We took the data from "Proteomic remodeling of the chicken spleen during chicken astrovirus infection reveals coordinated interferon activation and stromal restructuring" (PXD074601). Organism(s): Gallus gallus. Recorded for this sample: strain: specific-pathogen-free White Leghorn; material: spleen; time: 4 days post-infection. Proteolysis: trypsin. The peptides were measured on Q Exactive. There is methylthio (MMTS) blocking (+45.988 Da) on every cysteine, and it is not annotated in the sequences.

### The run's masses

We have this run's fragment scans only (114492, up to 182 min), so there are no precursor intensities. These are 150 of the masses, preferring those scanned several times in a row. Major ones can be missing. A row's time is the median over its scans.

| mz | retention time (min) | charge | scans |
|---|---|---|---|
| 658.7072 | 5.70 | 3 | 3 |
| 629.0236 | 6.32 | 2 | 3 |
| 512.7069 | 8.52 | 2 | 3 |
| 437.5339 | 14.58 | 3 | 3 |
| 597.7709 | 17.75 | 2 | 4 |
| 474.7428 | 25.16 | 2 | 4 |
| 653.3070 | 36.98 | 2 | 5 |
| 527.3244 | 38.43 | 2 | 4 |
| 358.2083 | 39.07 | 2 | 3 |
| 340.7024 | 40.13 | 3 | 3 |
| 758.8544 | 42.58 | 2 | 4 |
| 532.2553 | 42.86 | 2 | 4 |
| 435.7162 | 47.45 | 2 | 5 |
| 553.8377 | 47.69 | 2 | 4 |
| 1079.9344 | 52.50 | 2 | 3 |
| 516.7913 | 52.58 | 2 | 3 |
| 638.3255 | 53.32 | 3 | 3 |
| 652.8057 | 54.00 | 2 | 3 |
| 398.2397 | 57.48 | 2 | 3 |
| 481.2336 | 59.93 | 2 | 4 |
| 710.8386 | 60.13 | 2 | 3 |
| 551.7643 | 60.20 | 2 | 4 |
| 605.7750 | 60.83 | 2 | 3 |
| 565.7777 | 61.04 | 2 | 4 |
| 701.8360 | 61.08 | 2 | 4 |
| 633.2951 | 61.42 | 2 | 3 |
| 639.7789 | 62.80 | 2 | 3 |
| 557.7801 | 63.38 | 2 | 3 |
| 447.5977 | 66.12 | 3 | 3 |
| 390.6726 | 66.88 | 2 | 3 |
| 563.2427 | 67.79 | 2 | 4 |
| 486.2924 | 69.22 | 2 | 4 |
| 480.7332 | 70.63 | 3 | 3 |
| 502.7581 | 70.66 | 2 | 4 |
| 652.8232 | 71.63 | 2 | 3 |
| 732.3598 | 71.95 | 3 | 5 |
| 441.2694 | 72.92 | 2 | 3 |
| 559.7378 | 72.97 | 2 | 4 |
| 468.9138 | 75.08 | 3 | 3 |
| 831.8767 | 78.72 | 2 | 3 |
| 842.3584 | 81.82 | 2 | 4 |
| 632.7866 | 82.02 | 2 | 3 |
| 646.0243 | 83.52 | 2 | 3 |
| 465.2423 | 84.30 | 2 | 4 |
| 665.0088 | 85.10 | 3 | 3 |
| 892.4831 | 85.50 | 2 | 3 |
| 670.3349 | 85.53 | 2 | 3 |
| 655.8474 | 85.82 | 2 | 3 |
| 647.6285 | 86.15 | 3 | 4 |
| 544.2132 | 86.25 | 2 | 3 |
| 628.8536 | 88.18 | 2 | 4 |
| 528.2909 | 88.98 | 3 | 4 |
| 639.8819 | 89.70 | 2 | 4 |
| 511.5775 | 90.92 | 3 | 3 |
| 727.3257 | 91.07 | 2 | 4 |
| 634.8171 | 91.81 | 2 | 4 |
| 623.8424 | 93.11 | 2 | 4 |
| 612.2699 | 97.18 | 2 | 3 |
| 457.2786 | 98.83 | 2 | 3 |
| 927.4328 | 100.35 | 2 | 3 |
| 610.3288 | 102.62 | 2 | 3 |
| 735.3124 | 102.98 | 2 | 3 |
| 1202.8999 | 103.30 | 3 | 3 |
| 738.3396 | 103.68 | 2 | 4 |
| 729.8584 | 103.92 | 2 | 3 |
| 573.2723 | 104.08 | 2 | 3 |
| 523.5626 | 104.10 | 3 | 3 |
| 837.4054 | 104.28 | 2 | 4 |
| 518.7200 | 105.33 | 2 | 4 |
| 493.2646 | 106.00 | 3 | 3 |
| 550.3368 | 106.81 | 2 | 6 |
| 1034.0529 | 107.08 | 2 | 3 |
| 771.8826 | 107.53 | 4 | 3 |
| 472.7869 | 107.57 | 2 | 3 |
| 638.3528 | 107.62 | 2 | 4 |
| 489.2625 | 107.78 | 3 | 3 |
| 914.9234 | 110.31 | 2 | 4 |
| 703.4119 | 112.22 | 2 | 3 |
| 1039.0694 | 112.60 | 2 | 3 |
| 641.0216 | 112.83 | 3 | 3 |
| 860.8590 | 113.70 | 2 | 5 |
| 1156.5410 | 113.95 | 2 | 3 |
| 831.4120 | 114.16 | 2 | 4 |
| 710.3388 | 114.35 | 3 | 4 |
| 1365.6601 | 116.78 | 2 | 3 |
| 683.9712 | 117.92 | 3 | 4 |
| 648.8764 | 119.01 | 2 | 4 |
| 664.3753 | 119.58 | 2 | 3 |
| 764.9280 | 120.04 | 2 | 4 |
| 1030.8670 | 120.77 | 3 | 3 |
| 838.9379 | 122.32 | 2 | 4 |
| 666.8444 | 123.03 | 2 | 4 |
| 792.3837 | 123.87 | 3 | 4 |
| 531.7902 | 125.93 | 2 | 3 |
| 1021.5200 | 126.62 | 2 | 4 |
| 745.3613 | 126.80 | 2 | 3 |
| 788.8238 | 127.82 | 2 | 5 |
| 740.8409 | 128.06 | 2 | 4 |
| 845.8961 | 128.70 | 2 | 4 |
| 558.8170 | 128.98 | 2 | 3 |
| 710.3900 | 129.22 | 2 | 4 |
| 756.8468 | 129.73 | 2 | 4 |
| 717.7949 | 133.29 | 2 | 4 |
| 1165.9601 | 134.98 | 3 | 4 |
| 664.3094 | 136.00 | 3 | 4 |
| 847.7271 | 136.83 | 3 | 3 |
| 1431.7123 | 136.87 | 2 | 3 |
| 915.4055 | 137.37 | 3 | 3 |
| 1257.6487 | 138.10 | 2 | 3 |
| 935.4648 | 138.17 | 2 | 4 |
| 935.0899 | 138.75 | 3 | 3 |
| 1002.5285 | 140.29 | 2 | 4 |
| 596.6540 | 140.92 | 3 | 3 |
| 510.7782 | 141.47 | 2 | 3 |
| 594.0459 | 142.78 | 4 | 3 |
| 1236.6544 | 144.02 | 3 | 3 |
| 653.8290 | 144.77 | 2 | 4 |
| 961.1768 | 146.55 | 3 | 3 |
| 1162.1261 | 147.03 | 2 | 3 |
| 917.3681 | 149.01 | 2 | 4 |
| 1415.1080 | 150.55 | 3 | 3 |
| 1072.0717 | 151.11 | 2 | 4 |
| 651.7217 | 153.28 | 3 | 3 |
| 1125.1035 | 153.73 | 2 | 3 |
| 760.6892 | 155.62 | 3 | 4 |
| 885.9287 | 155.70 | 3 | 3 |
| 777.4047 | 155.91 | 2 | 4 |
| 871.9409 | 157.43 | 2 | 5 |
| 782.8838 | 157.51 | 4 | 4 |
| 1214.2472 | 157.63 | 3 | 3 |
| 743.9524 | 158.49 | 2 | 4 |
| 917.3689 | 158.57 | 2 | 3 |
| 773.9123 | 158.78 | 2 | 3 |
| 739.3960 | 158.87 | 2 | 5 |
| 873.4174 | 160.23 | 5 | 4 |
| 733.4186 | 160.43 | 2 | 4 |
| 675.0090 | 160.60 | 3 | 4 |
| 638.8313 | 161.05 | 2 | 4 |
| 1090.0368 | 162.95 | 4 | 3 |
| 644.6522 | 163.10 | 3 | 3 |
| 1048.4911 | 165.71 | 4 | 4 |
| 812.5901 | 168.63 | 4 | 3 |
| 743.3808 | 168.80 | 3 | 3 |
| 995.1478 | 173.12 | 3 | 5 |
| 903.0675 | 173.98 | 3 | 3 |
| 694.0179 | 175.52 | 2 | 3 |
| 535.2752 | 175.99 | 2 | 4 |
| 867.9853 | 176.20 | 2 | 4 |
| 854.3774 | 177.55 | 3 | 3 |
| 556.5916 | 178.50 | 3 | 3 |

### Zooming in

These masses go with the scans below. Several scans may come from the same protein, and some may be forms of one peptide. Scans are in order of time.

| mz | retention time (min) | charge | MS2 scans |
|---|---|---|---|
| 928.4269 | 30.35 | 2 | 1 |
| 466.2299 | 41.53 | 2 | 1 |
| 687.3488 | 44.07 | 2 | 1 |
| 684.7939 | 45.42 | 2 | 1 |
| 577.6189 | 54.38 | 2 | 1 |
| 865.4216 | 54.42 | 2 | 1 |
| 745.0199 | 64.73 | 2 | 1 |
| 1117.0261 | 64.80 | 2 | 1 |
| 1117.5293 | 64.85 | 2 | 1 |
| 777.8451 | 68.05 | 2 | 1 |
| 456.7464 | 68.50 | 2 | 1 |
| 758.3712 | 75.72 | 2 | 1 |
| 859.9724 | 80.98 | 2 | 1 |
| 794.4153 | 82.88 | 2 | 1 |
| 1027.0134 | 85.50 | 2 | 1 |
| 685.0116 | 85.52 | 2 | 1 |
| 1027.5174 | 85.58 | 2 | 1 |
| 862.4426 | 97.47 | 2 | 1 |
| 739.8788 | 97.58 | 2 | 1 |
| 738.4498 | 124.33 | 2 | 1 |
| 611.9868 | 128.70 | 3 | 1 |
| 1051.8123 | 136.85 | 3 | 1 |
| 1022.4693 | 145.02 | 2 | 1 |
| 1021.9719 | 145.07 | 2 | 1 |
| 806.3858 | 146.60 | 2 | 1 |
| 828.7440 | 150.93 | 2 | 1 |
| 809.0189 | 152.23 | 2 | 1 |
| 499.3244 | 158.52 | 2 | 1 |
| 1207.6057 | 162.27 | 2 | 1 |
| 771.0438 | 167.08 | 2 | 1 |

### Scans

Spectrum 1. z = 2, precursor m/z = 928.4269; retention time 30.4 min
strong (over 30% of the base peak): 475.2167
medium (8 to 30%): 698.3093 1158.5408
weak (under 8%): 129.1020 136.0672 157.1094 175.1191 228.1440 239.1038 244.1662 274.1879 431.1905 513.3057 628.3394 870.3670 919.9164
Likeliest peptide: RAPEEN[+0.9840]GDAGTEPQEVR
Estimated confidence: good, 90%
Alternatives: none found
Protein: ATP-binding cassette sub-family F member 2 (ABCF2, Q5ZM62)
Fragment matches: 175.12 y1 +R | 274.19 y2 +V | 628.34 y5 +PQE | 1158.54 y11 | 228.14 b2 +RA | 698.31 b6 | 870.37 b8 +GD | 157.11 y1-H2O | 919.92 p-NH3^2+

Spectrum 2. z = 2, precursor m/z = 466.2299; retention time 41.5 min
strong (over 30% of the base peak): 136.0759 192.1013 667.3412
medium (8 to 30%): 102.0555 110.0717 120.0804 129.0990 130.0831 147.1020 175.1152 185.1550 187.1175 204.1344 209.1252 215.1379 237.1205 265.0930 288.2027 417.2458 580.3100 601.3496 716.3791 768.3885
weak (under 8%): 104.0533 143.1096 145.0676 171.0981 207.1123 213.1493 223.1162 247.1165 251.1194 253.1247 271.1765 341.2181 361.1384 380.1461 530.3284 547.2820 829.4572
Likeliest peptide: YTSYELR
Estimated confidence: firm, 99%
Alternatives: none found
Protein: Sorting nexin 12 (SNX12, A0A8V0Z7L2)
Fragment matches: 288.20 y2 +LR | 417.25 y3 +E | 580.31 y4 +Y | 667.34 y5 +S | 768.39 y6 +T | 271.18 y2-NH3 | 237.12 a2 | 380.15 internal SYE | 102.06 imm E | 136.08 imm Y

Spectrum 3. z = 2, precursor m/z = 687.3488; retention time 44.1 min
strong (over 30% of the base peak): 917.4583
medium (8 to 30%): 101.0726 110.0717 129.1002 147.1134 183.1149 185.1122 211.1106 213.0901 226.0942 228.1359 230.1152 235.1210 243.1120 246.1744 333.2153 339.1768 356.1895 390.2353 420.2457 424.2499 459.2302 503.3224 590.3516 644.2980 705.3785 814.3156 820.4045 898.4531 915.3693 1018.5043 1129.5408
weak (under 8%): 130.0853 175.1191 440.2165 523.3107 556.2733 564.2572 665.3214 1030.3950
Likeliest peptide: LNQTPDDGISSVK
Estimated confidence: firm, 99%
Alternatives: none found
Protein: Mitotic checkpoint protein BUB3 (BUB3, A0A1L1RRQ2)
Fragment matches: 147.11 y1 +K | 333.22 y3 +SV | 420.25 y4 +S | 590.35 y6 +GI | 705.38 y7 +D | 820.40 y8 +D | 917.46 y9 +P | 459.23 y9^2+ | 1018.50 y10 +T | 228.14 b2 +LN | 356.19 b3 +Q | 130.09 y1-NH3 | 1129.54 y11-NH3 | 211.11 b2-NH3 | 440.22 b4-NH3 | 230.12 internal QT
Likely also present: MDPDTCASTGSSR, 2+, precursor 687.26. Ions: 175.12 y1 | 665.32 y7 | 814.32 y8 | 915.37 y9 | 1030.40 y10

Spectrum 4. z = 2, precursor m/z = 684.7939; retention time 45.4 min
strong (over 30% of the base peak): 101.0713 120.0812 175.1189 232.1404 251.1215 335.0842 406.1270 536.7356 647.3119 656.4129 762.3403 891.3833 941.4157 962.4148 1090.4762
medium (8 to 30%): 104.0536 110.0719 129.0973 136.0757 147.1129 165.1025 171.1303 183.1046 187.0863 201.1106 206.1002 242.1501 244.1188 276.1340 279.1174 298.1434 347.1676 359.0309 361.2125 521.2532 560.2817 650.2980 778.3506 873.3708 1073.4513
Likeliest peptide: MFQAEDSNVDGR
Estimated confidence: firm, 99%
Alternatives: none found
Protein: Importin-13 (IPO13, Q5ZIC8)
Fragment matches: 175.12 y1 +R | 232.14 y2 +G | 347.17 y3 +D | 560.28 y5 +NV | 647.31 y6 +S | 762.34 y7 +D | 891.38 y8 +E | 962.41 y9 +A | 1090.48 y10 +Q | 279.12 b2 +MF | 873.37 y8-H2O | 1073.45 y10-NH3 | 536.74 y10-H2O^2+ | 251.12 a2 | 276.13 internal FQ | 101.07 imm Q | 104.05 imm M | 120.08 imm F

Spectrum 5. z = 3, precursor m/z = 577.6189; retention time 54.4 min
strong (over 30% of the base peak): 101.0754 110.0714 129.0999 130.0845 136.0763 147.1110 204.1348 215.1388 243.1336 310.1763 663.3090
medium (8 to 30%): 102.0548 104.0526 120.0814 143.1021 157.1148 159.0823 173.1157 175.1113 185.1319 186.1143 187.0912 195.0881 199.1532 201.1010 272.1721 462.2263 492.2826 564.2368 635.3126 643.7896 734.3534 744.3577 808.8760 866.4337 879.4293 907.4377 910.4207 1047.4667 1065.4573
Likeliest peptide: IEALQQHENEDIYK at M+1
Estimated confidence: good, 90%
Alternatives: none found
Protein: Importin subunit alpha (KPNA3, A0A8V0XN87)
Fragment matches: 147.11 y1 +K | 310.18 y2 +Y | 910.42 y7 | 1047.47 y8 +H | 744.36 y12^2+ | 808.88 y13^2+ +E | 243.13 b2 +IE | 130.08 y1-NH3 | 643.79 y10-NH3^2+ | 215.14 a2 | 102.05 imm E | 110.07 imm H | 136.08 imm Y

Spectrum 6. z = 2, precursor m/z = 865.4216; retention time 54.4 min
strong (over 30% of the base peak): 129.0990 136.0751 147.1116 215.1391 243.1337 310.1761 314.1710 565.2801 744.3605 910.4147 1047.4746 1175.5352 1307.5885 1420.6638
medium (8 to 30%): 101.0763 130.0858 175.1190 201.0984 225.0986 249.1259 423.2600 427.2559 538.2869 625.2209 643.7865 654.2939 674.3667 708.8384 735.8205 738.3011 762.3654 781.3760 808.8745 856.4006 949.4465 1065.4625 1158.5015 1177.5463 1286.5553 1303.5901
Likeliest peptide: IEALQQHENEDIYK
Estimated confidence: firm, 99%
Alternatives: none found
Protein: Importin subunit alpha (KPNA3, A0A8V0XN87)
Fragment matches: 147.11 y1 +K | 310.18 y2 +Y | 423.26 y3 +I | 538.29 y4 +D | 781.38 y6 +NE | 910.41 y7 +E | 1047.47 y8 +H | 1175.54 y9 +Q | 1303.59 y10 +Q | 708.84 y11^2+ +L | 744.36 y12^2+ +A | 808.87 y13^2+ +E | 243.13 b2 +IE | 314.17 b3 +A | 427.26 b4 +L | 1307.59 b11 | 654.29 b11^2+ | 1420.66 b12 +I | 130.09 y1-NH3 | 1158.50 y9-NH3 | 1286.56 y10-NH3 | 643.79 y10-NH3^2+ | 215.14 a2 | 136.08 imm Y

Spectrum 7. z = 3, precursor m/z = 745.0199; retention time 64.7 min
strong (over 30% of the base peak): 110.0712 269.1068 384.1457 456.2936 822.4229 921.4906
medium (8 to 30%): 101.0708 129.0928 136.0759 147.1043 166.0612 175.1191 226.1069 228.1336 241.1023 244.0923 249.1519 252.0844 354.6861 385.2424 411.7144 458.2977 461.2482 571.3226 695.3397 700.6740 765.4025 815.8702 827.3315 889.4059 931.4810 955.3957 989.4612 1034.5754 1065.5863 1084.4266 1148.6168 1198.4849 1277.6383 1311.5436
Likeliest peptide: MHDLNTDQENLVGGHDAPIR at M+1
Estimated confidence: firm, 99%
Alternatives: none found
Protein: Mitotic checkpoint protein BUB3 (BUB3, A0A1L1RRQ2)
Fragment matches: 175.12 y1 +R | 456.29 y4 +API | 571.32 y5 +D | 765.40 y7 +GH | 822.42 y8 +G | 411.71 y8^2+ | 921.49 y9 +V | 461.25 y9^2+ | 1034.58 y10 +L | 1148.62 y11 +N | 269.11 b2 +MH | 827.33 b7 | 955.40 b8 +Q | 1084.43 b9 +E | 1198.48 b10 +N | 228.13 internal LN | 244.09 internal DQ | 101.07 imm Q | 110.07 imm H

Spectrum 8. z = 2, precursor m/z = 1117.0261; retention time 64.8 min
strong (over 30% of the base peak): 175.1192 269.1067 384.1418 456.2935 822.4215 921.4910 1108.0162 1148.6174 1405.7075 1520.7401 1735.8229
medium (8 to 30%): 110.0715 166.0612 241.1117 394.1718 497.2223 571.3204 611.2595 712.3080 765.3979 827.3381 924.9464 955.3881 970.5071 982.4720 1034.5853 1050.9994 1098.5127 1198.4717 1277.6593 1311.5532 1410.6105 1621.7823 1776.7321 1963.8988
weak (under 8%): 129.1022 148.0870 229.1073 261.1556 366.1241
Likeliest peptide: MHDLNTDQENLVGGHDAPIR at M+1
Estimated confidence: firm, 99%
Alternatives: none found
Protein: Mitotic checkpoint protein BUB3 (BUB3, A0A1L1RRQ2)
Fragment matches: 175.12 y1 +R | 456.29 y4 +API | 571.32 y5 +D | 765.40 y7 +GH | 822.42 y8 +G | 921.49 y9 +V | 1034.59 y10 +L | 1148.62 y11 +N | 1277.66 y12 +E | 1405.71 y13 +Q | 1520.74 y14 +D | 1621.78 y15 +T | 1735.82 y16 +N | 924.95 y17^2+ +L | 982.47 y18^2+ +D | 1051.00 y19^2+ +H | 269.11 b2 +MH | 497.22 b4 +DL | 611.26 b5 +N | 712.31 b6 +T | 827.34 b7 +D | 955.39 b8 +Q | 1198.47 b10 +EN | 1311.55 b11 +L | 1410.61 b12 +V | 1776.73 b16 | 366.12 b3-H2O | 241.11 a2 | 1108.02 p-NH3^2+ | 110.07 imm H

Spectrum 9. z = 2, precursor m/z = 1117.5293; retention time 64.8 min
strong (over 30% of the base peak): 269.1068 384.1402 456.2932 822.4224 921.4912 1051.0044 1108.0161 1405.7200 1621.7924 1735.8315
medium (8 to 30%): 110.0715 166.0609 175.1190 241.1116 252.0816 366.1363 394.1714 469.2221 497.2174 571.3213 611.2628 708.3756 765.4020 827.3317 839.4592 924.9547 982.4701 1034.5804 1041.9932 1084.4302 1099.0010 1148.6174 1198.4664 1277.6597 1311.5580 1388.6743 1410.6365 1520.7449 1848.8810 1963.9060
Likeliest peptide: MHDLNTDQENLVGGHDAPIR at M+2
Estimated confidence: firm, 99%
Alternatives: none found
Protein: Mitotic checkpoint protein BUB3 (BUB3, A0A1L1RRQ2)
Fragment matches: 175.12 y1 +R | 456.29 y4 +API | 571.32 y5 +D | 708.38 y6 +H | 765.40 y7 +G | 822.42 y8 +G | 921.49 y9 +V | 1034.58 y10 +L | 1148.62 y11 +N | 1277.66 y12 +E | 1405.72 y13 +Q | 1520.74 y14 +D | 1621.79 y15 +T | 1735.83 y16 +N | 924.95 y17^2+ +L | 982.47 y18^2+ +D | 1051.00 y19^2+ +H | 269.11 b2 +MH | 384.14 b3 +D | 497.22 b4 +L | 611.26 b5 +N | 827.33 b7 +TD | 1084.43 b9 +QE | 1198.47 b10 +N | 1311.56 b11 +L | 1410.64 b12 +V | 1388.67 y13-NH3 | 1041.99 y19-H2O^2+ | 241.11 a2 | 469.22 a4 | 1108.02 p-NH3^2+ | 110.07 imm H

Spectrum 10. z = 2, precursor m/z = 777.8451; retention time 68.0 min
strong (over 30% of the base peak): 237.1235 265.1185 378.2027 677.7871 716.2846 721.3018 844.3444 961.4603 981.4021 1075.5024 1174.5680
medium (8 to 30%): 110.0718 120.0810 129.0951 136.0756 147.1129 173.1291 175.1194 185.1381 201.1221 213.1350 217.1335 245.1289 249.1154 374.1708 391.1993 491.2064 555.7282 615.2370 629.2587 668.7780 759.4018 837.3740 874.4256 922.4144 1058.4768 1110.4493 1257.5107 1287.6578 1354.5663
Likeliest peptide: ISPFEHQTYCQR
Estimated confidence: firm, 99%
Alternatives: none found
Protein: mitogen-activated protein kinase (MAPK3, A0A8V1A4Q4)
Fragment matches: 175.12 y1 +R | 615.24 y4 +YCQ | 716.28 y5 +T | 844.34 y6 +Q | 981.40 y7 +H | 491.21 y7^2+ | 1110.45 y8 +E | 555.73 y8^2+ | 1257.51 y9 +F | 629.26 y9^2+ | 1354.57 y10 +P | 677.79 y10^2+ | 721.30 y11^2+ +S | 201.12 b2 +IS | 668.78 y10-H2O^2+ | 173.13 a2 | 217.13 internal PF-CO | 245.13 internal PF | 374.17 internal PFE | 110.07 imm H | 120.08 imm F | 136.08 imm Y
Likely also present: TYLVNSDGEEVAVR, 2+, precursor 776.39. Ions: 265.12 b2 | 378.20 b3 | 759.40 y7 | 874.43 y8 | 961.46 y9 | 1075.50 y10 | 1174.57 y11 | 1287.66 y12

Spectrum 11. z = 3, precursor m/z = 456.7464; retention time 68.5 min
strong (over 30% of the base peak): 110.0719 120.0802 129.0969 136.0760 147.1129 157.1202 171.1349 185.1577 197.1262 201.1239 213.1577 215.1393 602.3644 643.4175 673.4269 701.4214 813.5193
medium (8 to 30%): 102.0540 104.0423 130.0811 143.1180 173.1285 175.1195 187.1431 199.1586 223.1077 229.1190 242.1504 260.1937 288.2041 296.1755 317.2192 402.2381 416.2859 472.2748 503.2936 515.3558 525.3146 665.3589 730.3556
Likeliest peptide: no confident match

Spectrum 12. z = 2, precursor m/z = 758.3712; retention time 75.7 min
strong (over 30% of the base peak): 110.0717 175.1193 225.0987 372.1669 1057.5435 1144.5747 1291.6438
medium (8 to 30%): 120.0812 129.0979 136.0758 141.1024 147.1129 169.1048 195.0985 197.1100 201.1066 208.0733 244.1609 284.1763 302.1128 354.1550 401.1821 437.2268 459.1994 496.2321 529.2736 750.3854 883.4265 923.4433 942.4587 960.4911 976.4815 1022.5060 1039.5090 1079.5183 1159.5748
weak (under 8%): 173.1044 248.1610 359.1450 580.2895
Likeliest peptide: SHFSPPQNALFDR
Estimated confidence: firm, 99%
Alternatives: none found
Protein: Sulfotransferase (LOC415852, A0A8V0Y3G4)
Fragment matches: 175.12 y1 +R | 960.49 y8 | 1057.54 y9 +P | 529.27 y9^2+ | 1144.57 y10 +S | 1291.64 y11 +F | 225.10 b2 +SH | 372.17 b3 +F | 459.20 b4 +S | 1079.52 b10 | 354.16 b3-H2O | 110.07 imm H | 120.08 imm F

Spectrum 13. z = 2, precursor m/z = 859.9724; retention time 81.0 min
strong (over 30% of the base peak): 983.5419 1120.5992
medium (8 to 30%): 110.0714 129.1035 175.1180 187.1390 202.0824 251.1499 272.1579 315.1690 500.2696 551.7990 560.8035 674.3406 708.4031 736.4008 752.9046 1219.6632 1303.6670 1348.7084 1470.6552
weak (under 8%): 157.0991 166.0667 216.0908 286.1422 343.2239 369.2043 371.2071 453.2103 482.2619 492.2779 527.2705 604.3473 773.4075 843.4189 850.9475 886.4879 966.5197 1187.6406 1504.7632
Likeliest peptide: unknown

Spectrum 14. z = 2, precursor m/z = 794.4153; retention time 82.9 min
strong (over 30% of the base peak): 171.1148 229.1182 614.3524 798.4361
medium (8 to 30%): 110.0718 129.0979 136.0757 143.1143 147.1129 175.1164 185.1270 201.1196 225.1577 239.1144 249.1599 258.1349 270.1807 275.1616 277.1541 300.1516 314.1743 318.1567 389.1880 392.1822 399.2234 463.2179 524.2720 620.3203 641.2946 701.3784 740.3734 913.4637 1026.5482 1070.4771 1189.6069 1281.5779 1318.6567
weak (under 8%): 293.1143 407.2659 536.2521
Likeliest peptide: VAVEYLDPSPEIQK
Estimated confidence: firm, 99%
Alternatives: none found
Protein: Mitotic checkpoint protein BUB3 (BUB3, A0A1L1RRQ2)
Fragment matches: 147.11 y1 +K | 614.35 y5 | 701.38 y6 +S | 798.44 y7 +P | 913.46 y8 +D | 1026.55 y9 +L | 1189.61 y10 +Y | 1318.66 y11 +E | 171.11 b2 +VA | 270.18 b3 +V | 399.22 b4 +E | 229.12 internal VE | 249.16 internal YL-CO | 277.15 internal YL | 293.11 internal EY | 392.18 internal VEY | 463.22 internal AVEY | 524.27 internal PSPEI | 136.08 imm Y

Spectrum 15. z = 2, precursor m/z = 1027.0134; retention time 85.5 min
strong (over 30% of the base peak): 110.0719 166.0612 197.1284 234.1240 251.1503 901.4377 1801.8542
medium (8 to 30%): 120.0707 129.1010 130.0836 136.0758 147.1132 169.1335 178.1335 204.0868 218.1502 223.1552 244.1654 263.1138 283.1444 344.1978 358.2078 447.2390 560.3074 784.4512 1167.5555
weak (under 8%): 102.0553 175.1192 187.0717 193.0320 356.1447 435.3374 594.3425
Likeliest peptide: IHPVFYQGTYSQALNDAK at M+1
Estimated confidence: good, 90%
Alternatives: none found
Protein: Fas associated factor family member 2 (FAF2, A0A8V0YCZ4)
Fragment matches: 147.11 y1 +K | 218.15 y2 +A | 560.31 y5 +LND | 1167.56 y11 | 1801.85 y16 | 901.44 y16^2+ | 251.15 b2 +IH | 594.34 b5 +PVF | 129.10 y1-H2O | 223.16 a2 | 169.13 internal PV-CO | 187.07 internal DA | 197.13 internal PV | 344.20 internal PVF | 110.07 imm H | 136.08 imm Y

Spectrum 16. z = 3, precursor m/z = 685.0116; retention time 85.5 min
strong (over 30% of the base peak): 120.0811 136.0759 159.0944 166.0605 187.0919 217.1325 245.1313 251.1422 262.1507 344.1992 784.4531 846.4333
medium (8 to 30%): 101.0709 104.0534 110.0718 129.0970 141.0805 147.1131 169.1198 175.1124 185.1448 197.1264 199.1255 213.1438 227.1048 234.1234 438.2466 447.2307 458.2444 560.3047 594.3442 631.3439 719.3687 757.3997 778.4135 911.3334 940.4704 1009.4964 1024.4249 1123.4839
Likeliest peptide: IHPVFYQGTYSQALNDAK at M+1
Estimated confidence: good, 90%
Alternatives: none found
Protein: Fas associated factor family member 2 (FAF2, A0A8V0YCZ4)
Fragment matches: 147.11 y1 +K | 560.30 y5 | 631.34 y6 +A | 846.43 y8 +SQ | 1009.50 y9 +Y | 594.34 b5 | 757.40 b6 +Y | 344.20 internal PVF | 101.07 imm Q | 110.07 imm H | 120.08 imm F | 136.08 imm Y

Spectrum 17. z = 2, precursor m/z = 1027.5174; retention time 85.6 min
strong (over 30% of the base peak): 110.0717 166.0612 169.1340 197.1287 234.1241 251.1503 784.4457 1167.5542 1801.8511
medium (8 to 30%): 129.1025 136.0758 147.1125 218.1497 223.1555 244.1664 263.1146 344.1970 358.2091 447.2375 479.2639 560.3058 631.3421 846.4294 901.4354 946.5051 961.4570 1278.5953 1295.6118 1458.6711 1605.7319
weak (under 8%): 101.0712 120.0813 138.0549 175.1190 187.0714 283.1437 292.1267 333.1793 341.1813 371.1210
Likeliest peptide: IHPVFYQGTYSQALNDAK at M+2
Estimated confidence: firm, 99%
Alternatives: none found
Protein: Fas associated factor family member 2 (FAF2, A0A8V0YCZ4)
Fragment matches: 147.11 y1 +K | 218.15 y2 +A | 333.18 y3 +D | 560.31 y5 +LN | 631.34 y6 +A | 846.43 y8 +SQ | 1167.55 y11 +GTY | 1295.61 y12 +Q | 1458.67 y13 +Y | 1605.73 y14 +F | 1801.85 y16 +PV | 901.44 y16^2+ | 251.15 b2 +IH | 129.10 y1-H2O | 1278.60 y12-NH3 | 961.46 y17-NH3^2+ | 223.16 a2 | 169.13 internal PV-CO | 187.07 internal DA | 197.13 internal PV | 292.13 internal YQ | 344.20 internal PVF | 101.07 imm Q | 110.07 imm H | 120.08 imm F | 136.08 imm Y

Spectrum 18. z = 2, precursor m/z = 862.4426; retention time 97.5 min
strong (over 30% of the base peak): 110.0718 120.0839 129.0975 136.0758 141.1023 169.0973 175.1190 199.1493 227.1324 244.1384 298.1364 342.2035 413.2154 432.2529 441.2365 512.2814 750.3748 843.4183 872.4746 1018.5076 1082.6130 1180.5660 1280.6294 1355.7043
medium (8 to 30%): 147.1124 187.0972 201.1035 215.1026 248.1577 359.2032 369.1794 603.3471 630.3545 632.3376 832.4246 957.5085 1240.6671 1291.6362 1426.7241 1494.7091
Likeliest peptide: APEAN[+0.9840]GTPLPEVDALTK
Estimated confidence: good, 90%
Alternatives: none found
Protein: ATP-binding cassette sub-family F member 2 (ABCF2, Q5ZM62)
Fragment matches: 147.11 y1 +K | 248.16 y2 +T | 872.47 y8 | 1082.61 y10 +PL | 1240.67 y12 +GT | 1355.70 y13 +N[+0.9840] | 1426.72 y14 +A | 169.10 b2 +AP | 298.14 b3 +E | 369.18 b4 +A | 141.10 a2

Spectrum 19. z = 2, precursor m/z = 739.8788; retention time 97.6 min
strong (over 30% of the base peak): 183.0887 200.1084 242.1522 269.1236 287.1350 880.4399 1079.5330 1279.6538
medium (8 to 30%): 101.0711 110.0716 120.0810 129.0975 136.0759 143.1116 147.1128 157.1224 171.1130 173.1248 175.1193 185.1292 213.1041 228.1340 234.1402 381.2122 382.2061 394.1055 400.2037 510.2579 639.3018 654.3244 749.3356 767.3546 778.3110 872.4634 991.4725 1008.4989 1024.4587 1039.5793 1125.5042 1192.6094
Likeliest peptide: AQSLAQLQEEFSK
Estimated confidence: firm, 99%
Alternatives: none found
Protein: protein-tyrosine-phosphatase (PTPN7, A0A1D5PFJ3)
Fragment matches: 147.11 y1 +K | 381.21 y3 +FS | 510.26 y4 +E | 639.30 y5 +E | 767.35 y6 +Q | 880.44 y7 +L | 1008.50 y8 +Q | 1079.53 y9 +A | 1192.61 y10 +L | 1279.65 y11 +S | 287.14 b3 +AQS | 749.34 y6-H2O | 991.47 y8-NH3 | 269.12 b3-H2O | 382.21 b4-H2O | 185.13 internal LA | 101.07 imm Q | 120.08 imm F

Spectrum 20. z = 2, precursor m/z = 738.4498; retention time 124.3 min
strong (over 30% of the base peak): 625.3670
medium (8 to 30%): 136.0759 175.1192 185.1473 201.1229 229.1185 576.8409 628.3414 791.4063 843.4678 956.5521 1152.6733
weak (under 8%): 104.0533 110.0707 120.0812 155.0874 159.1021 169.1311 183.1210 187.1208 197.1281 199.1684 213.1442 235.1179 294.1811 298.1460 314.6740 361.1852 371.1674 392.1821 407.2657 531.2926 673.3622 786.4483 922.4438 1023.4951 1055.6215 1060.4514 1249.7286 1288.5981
Likeliest peptide: LIPPVLGLQEQLR
Estimated confidence: firm, 99%
Alternatives: none found
Protein: Importin-13 (IPO13, Q5ZIC8)
Fragment matches: 175.12 y1 +R | 673.36 y5 | 786.45 y6 +L | 843.47 y7 +G | 956.55 y8 +L | 1055.62 y9 +V | 1152.67 y10 +P | 576.84 y10^2+ | 1249.73 y11 +P | 625.37 y11^2+ | 197.13 internal PV | 294.18 internal PPV | 407.27 internal IPPV
Likely also present: DLYANTVLSGGTTMYPGIADR, 3+, precursor 739.03. Ions: 229.12 b2 | 361.19 y3 | 392.18 b3 | 531.29 y5 | 628.34 y6 | 791.41 y7 | 922.44 y8 | 1023.50 y9

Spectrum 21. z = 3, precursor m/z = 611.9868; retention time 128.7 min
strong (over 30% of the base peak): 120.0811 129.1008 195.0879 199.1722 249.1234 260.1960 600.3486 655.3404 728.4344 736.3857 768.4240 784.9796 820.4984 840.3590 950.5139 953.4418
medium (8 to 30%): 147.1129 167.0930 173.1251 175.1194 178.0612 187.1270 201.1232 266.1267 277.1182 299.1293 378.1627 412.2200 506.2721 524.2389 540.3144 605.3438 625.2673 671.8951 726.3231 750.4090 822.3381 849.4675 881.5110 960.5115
Likeliest peptide: DLKPSNLLLNTTCDLK
Estimated confidence: firm, 99%
Alternatives: none found
Protein: mitogen-activated protein kinase (MAPK3, A0A8V1A4Q4)
Fragment matches: 147.11 y1 +K | 260.20 y2 +L | 625.27 y5 +TCD | 840.36 y7 +NT | 953.44 y8 +L | 655.34 b6 | 768.42 b7 +L | 881.51 b8 +L | 605.34 b11^2+ +LNT | 129.10 y1-H2O | 750.41 b7-H2O | 201.12 a2 | 412.22 internal PSNL

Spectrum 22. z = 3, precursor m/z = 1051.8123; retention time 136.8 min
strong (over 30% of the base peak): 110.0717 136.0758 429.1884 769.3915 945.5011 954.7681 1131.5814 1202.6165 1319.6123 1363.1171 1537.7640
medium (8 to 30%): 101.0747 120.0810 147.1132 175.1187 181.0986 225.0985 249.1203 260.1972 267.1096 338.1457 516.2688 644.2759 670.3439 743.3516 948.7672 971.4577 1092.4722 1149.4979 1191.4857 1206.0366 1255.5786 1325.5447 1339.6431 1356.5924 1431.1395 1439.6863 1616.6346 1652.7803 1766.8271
Likeliest peptide: YQHSGAVLDCAFYDPTHAWSGGLDQQLK
Estimated confidence: firm, 99%
Alternatives: none found
Protein: Mitotic checkpoint protein BUB3 (BUB3, A0A1L1RRQ2)
Fragment matches: 147.11 y1 +K | 260.20 y2 +L | 945.50 y9 | 1131.58 y10 +W | 1202.62 y11 +A | 670.34 y12^2+ +H | 1537.76 y14 +PT | 769.39 y14^2+ | 1652.78 y15 +D | 1149.50 y20^2+ | 1206.04 y21^2+ +L | 1255.58 y22^2+ +V | 1319.61 y24^2+ +GA | 1363.12 y25^2+ +S | 954.77 y26^3+ +H | 429.19 b3 +YQH | 644.28 b6 +SGA | 743.35 b7 +V | 971.46 b9 +LD | 1191.49 b11 +CA | 1616.63 b14 +FYD | 225.10 internal HS | 110.07 imm H | 120.08 imm F | 136.08 imm Y

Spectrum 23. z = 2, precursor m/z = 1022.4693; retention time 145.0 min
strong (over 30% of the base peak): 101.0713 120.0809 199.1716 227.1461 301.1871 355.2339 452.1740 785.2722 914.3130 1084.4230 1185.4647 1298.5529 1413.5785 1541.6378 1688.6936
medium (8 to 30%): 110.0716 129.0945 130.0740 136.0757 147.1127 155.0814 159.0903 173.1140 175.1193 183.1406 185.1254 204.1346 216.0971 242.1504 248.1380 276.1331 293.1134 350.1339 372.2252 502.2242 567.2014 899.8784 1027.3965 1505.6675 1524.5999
Likeliest peptide: LLQFQDLTGIESMDQCR at M+1
Estimated confidence: firm, 99%
Alternatives: none found
Protein: Fas associated factor family member 2 (FAF2, A0A8V0YCZ4)
Fragment matches: 175.12 y1 +R | 452.17 y3 +QC | 567.20 y4 +D | 785.27 y6 +SM | 914.31 y7 +E | 1027.40 y8 +I | 1084.42 y9 +G | 1185.46 y10 +T | 1298.55 y11 +L | 1413.58 y12 +D | 1541.64 y13 +Q | 1688.69 y14 +F | 355.23 b3 +LLQ | 1524.60 y13-NH3 | 899.88 y15-H2O^2+ | 242.15 internal LQ | 248.14 internal QF-CO | 276.13 internal QF | 101.07 imm Q | 120.08 imm F

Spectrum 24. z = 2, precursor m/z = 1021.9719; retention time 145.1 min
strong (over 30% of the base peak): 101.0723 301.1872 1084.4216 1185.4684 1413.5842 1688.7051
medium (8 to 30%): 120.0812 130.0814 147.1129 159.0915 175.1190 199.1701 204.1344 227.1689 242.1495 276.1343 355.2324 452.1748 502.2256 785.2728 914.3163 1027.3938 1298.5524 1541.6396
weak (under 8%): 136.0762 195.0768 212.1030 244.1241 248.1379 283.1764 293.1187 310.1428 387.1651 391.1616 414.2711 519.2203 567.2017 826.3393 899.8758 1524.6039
Likeliest peptide: LLQFQDLTGIESMDQCR
Estimated confidence: firm, 99%
Alternatives: none found
Protein: Fas associated factor family member 2 (FAF2, A0A8V0YCZ4)
Fragment matches: 175.12 y1 +R | 452.17 y3 +QC | 567.20 y4 +D | 785.27 y6 +SM | 914.32 y7 +E | 1027.39 y8 +I | 1084.42 y9 +G | 1185.47 y10 +T | 1298.55 y11 +L | 1413.58 y12 +D | 1541.64 y13 +Q | 1688.71 y14 +F | 355.23 b3 +LLQ | 1524.60 y13-NH3 | 899.88 y15-H2O^2+ | 242.15 internal LQ | 248.14 internal QF-CO | 276.13 internal QF | 391.16 internal FQD | 519.22 internal QFQD | 101.07 imm Q | 120.08 imm F

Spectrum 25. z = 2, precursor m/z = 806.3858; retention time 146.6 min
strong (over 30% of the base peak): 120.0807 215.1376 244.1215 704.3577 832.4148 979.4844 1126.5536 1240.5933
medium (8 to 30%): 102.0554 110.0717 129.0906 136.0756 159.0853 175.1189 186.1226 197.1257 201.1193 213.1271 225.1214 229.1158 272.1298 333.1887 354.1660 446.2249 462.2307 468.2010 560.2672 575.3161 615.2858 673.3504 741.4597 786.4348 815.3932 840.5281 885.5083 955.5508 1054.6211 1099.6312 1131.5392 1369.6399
Likeliest peptide: ELENFFQELESAR
Estimated confidence: firm, 99%
Alternatives: none found
Protein: Calretinin (CALB2, P07090)
Fragment matches: 175.12 y1 +R | 333.19 y3 +SA | 462.23 y4 +E | 575.32 y5 +L | 704.36 y6 +E | 832.41 y7 +Q | 979.48 y8 +F | 1126.55 y9 +F | 1240.59 y10 +N | 1369.64 y11 +E | 815.39 y7-NH3 | 225.12 b2-H2O | 354.17 b3-H2O | 102.06 a1 | 215.14 a2 | 120.08 imm F

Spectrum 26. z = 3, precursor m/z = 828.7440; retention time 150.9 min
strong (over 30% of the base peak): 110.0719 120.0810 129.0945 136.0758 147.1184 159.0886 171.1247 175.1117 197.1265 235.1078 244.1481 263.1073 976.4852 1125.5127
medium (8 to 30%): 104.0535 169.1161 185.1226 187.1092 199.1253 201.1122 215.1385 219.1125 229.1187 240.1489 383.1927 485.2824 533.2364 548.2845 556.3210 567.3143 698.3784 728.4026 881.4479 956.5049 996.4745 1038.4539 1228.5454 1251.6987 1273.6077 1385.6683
Likeliest peptide: DFGNVPGIDLAFIEN[+0.9840]GYIYHTK
Estimated confidence: good, 90%
Alternatives: none found
Protein: Endoplasmic reticulum metallopeptidase 1 (ERMP1, A0A8V0YPC4)
Fragment matches: 548.28 y4 | 881.45 y7 +GYI | 996.47 y8 +N[+0.9840] | 1125.51 y9 +E | 1385.67 y11 +FI | 976.49 y17^2+ | 263.11 b2 +DF | 533.24 b5 +GNV | 235.11 a2 | 197.13 internal VP | 219.11 internal AF | 229.12 internal ID | 383.19 internal PGID | 567.31 internal PGIDLA | 110.07 imm H | 120.08 imm F | 136.08 imm Y

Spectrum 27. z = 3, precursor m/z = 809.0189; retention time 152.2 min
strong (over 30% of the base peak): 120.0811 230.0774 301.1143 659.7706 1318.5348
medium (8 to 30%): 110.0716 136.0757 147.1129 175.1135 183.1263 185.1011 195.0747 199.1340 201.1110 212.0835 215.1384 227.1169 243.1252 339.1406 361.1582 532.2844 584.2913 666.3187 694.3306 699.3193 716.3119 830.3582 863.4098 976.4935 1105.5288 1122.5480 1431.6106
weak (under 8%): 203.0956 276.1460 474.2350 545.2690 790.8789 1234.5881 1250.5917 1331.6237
Likeliest peptide: DNAMANYTLIPCEIMDHSQGR
Estimated confidence: good, 90%
Alternatives: none found
Protein: Sulfotransferase (LOC415852, A0A8V0Y3G4)
Fragment matches: 584.29 y5 | 699.32 y6 +D | 830.36 y7 +M | 1318.53 y11 | 659.77 y11^2+ | 1431.61 y12 +I | 716.31 y12^2+ | 230.08 b2 +DN | 301.11 b3 +A | 215.14 internal TL | 110.07 imm H | 136.08 imm Y

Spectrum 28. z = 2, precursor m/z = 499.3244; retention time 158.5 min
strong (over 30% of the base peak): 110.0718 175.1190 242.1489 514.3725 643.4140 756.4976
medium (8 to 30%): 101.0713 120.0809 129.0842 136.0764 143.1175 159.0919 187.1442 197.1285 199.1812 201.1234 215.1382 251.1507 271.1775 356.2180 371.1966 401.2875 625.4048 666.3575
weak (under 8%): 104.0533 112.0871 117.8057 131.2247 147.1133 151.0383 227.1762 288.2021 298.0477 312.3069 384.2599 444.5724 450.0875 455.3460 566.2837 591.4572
Likeliest peptide: AGLLELLLR
Estimated confidence: firm, 99%
Alternatives: none found
Protein: Beta-2-syntrophin (SNTB2, A0A8V0XWK5)
Fragment matches: 175.12 y1 +R | 288.20 y2 +L | 401.29 y3 +L | 514.37 y4 +L | 643.41 y5 +E | 756.50 y6 +L | 242.15 b3 +AGL | 271.18 y2-NH3 | 384.26 y3-NH3 | 625.40 y5-H2O | 101.07 a2 | 199.18 internal LL-CO | 227.18 internal LL | 356.22 internal LLE | 112.09 imm R-NH3

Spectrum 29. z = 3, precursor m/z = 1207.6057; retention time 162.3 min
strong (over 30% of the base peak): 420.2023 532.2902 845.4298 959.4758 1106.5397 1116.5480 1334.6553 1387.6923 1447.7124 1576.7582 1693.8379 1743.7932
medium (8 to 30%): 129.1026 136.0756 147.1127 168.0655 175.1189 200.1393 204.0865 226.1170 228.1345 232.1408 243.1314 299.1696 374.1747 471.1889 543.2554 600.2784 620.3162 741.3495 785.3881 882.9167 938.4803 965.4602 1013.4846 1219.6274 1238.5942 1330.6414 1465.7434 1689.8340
Likeliest peptide: LNAKPQDLTDAYGPPSNFLEIDIFNPQTVGMGR at M+2
Estimated confidence: firm, 99%
Alternatives: none found
Protein: Sorting nexin 12 (SNX12, A0A8V0Z7L2)
Fragment matches: 175.12 y1 +R | 232.14 y2 +G | 420.20 y4 +GM | 620.32 y6 +TV | 845.43 y8 +PQ | 959.48 y9 +N | 1106.54 y10 +F | 1219.63 y11 +I | 1334.66 y12 +D | 1447.71 y13 +I | 1576.76 y14 +E | 1689.83 y15 +L | 1116.55 y20^2+ | 228.13 b2 +LN | 299.17 b3 +A | 1330.64 b12 | 1387.69 b13 +G | 965.46 b18^2+ | 882.92 b17-H2O^2+ | 1013.48 b19-NH3^2+ | 200.14 a2 | 226.12 internal PQ | 243.13 internal LE | 543.26 internal PPSNF | 136.08 imm Y

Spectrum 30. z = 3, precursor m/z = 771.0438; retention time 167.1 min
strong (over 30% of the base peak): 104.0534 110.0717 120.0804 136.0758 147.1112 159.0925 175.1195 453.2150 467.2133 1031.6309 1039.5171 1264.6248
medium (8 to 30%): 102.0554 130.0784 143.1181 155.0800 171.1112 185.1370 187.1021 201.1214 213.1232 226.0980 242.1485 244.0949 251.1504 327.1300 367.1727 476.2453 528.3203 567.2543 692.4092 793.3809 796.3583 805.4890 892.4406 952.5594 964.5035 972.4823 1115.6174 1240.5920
Likeliest peptide: TQHLSNDHICYFLYQILR at M+1
Estimated confidence: firm, 99%
Alternatives: none found
Protein: mitogen-activated protein kinase (MAPK3, A0A8V1A4Q4)
Fragment matches: 175.12 y1 +R | 692.41 y5 | 805.49 y6 +L | 952.56 y7 +F | 1115.62 y8 +Y | 1264.62 y9 +C | 972.48 y15^2+ | 367.17 b3 +TQH | 796.36 b7 | 467.21 b8^2+ +H | 201.12 internal LS | 242.15 internal QI | 251.15 internal HL | 110.07 imm H | 120.08 imm F | 136.08 imm Y

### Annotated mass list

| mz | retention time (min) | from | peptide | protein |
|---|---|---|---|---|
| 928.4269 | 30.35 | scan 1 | RAPEEN[+0.9840]GDAGTEPQEVR | ABCF2 |
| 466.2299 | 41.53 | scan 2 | YTSYELR | SNX12 |
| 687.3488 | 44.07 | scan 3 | LNQTPDDGISSVK | BUB3 |
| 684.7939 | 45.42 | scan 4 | MFQAEDSNVDGR | IPO13 |
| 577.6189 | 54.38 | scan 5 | IEALQQHENEDIYK at M+1 | KPNA3 |
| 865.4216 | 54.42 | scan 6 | IEALQQHENEDIYK | KPNA3 |
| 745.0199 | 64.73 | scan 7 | MHDLNTDQENLVGGHDAPIR at M+1 | BUB3 |
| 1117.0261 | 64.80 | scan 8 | MHDLNTDQENLVGGHDAPIR at M+1 | BUB3 |
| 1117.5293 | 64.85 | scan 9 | MHDLNTDQENLVGGHDAPIR at M+2 | BUB3 |
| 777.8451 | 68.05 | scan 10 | ISPFEHQTYCQR | MAPK3 |
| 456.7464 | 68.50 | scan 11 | no label | - |
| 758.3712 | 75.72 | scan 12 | SHFSPPQNALFDR | Sulfotransferase (A0A8V0Y3G4) |
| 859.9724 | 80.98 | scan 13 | no label | - |
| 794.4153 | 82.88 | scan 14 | VAVEYLDPSPEIQK | BUB3 |
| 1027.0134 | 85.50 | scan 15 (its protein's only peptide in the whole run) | IHPVFYQGTYSQALNDAK at M+1 | FAF2 (rests on one peptide) |
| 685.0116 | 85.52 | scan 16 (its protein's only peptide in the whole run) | IHPVFYQGTYSQALNDAK at M+1 | FAF2 (rests on one peptide) |
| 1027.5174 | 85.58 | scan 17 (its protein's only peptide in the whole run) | IHPVFYQGTYSQALNDAK at M+2 | FAF2 (rests on one peptide) |
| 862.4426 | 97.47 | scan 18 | APEAN[+0.9840]GTPLPEVDALTK | ABCF2 |
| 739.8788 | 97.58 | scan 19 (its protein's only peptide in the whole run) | AQSLAQLQEEFSK | PTPN7 (rests on one peptide) |
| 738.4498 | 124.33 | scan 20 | LIPPVLGLQEQLR | IPO13 |
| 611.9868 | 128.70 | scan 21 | DLKPSNLLLNTTCDLK | MAPK3 |
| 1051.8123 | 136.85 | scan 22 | YQHSGAVLDCAFYDPTHAWSGGLDQQLK | BUB3 |
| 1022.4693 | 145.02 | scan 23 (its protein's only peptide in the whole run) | LLQFQDLTGIESMDQCR at M+1 | FAF2 (rests on one peptide) |
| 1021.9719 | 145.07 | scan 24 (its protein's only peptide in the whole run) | LLQFQDLTGIESMDQCR | FAF2 (rests on one peptide) |
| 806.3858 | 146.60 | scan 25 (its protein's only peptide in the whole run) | ELENFFQELESAR | CALB2 (rests on one peptide) |
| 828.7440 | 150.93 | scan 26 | DFGNVPGIDLAFIEN[+0.9840]GYIYHTK | ERMP1 |
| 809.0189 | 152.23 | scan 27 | DNAMANYTLIPCEIMDHSQGR | Sulfotransferase (A0A8V0Y3G4) |
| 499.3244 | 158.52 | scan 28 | AGLLELLLR | SNTB2 |
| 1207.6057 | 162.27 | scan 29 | LNAKPQDLTDAYGPPSNFLEIDIFNPQTVGMGR at M+2 | SNX12 |
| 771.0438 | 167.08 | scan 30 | TQHLSNDHICYFLYQILR at M+1 | MAPK3 |

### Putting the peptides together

- Scans 1 and 18: 2 peptides of ATP-binding cassette sub-family F member 2 (ABCF2, Q5ZM62). These scans cover residues 25-58 of its 623 residues.
- Scans 2 and 29: 2 peptides of Sorting nexin 12 (SNX12, A0A8V0Z7L2). These scans cover residues 12-44 and 47-53 of its 214 residues.
- Scans 3, 7, 8, 9, 14 and 22: 4 peptides of Mitotic checkpoint protein BUB3 (BUB3, A0A1L1RRQ2). These scans cover residues 75-87, 119-166 and 269-282 of its 392 residues.
- Scans 4 and 20: 2 peptides of Importin-13 (IPO13, Q5ZIC8). These scans cover residues 144-155 and 277-289 of its 958 residues.
- Scans 10, 21 and 30: 3 peptides of mitogen-activated protein kinase (MAPK3, A0A8V1A4Q4). These scans cover residues 117-128, 179-196 and 210-225 of its 421 residues.
- Scans 12 and 27: 2 peptides of Sulfotransferase (LOC415852, A0A8V0Y3G4). These scans cover residues 351-371 and 383-395 of its 413 residues.
- Scans 15, 16, 17, 23 and 24: 2 peptides of Fas associated factor family member 2 (FAF2, A0A8V0YCZ4). These scans cover residues 17-33 and 124-141 of its 413 residues.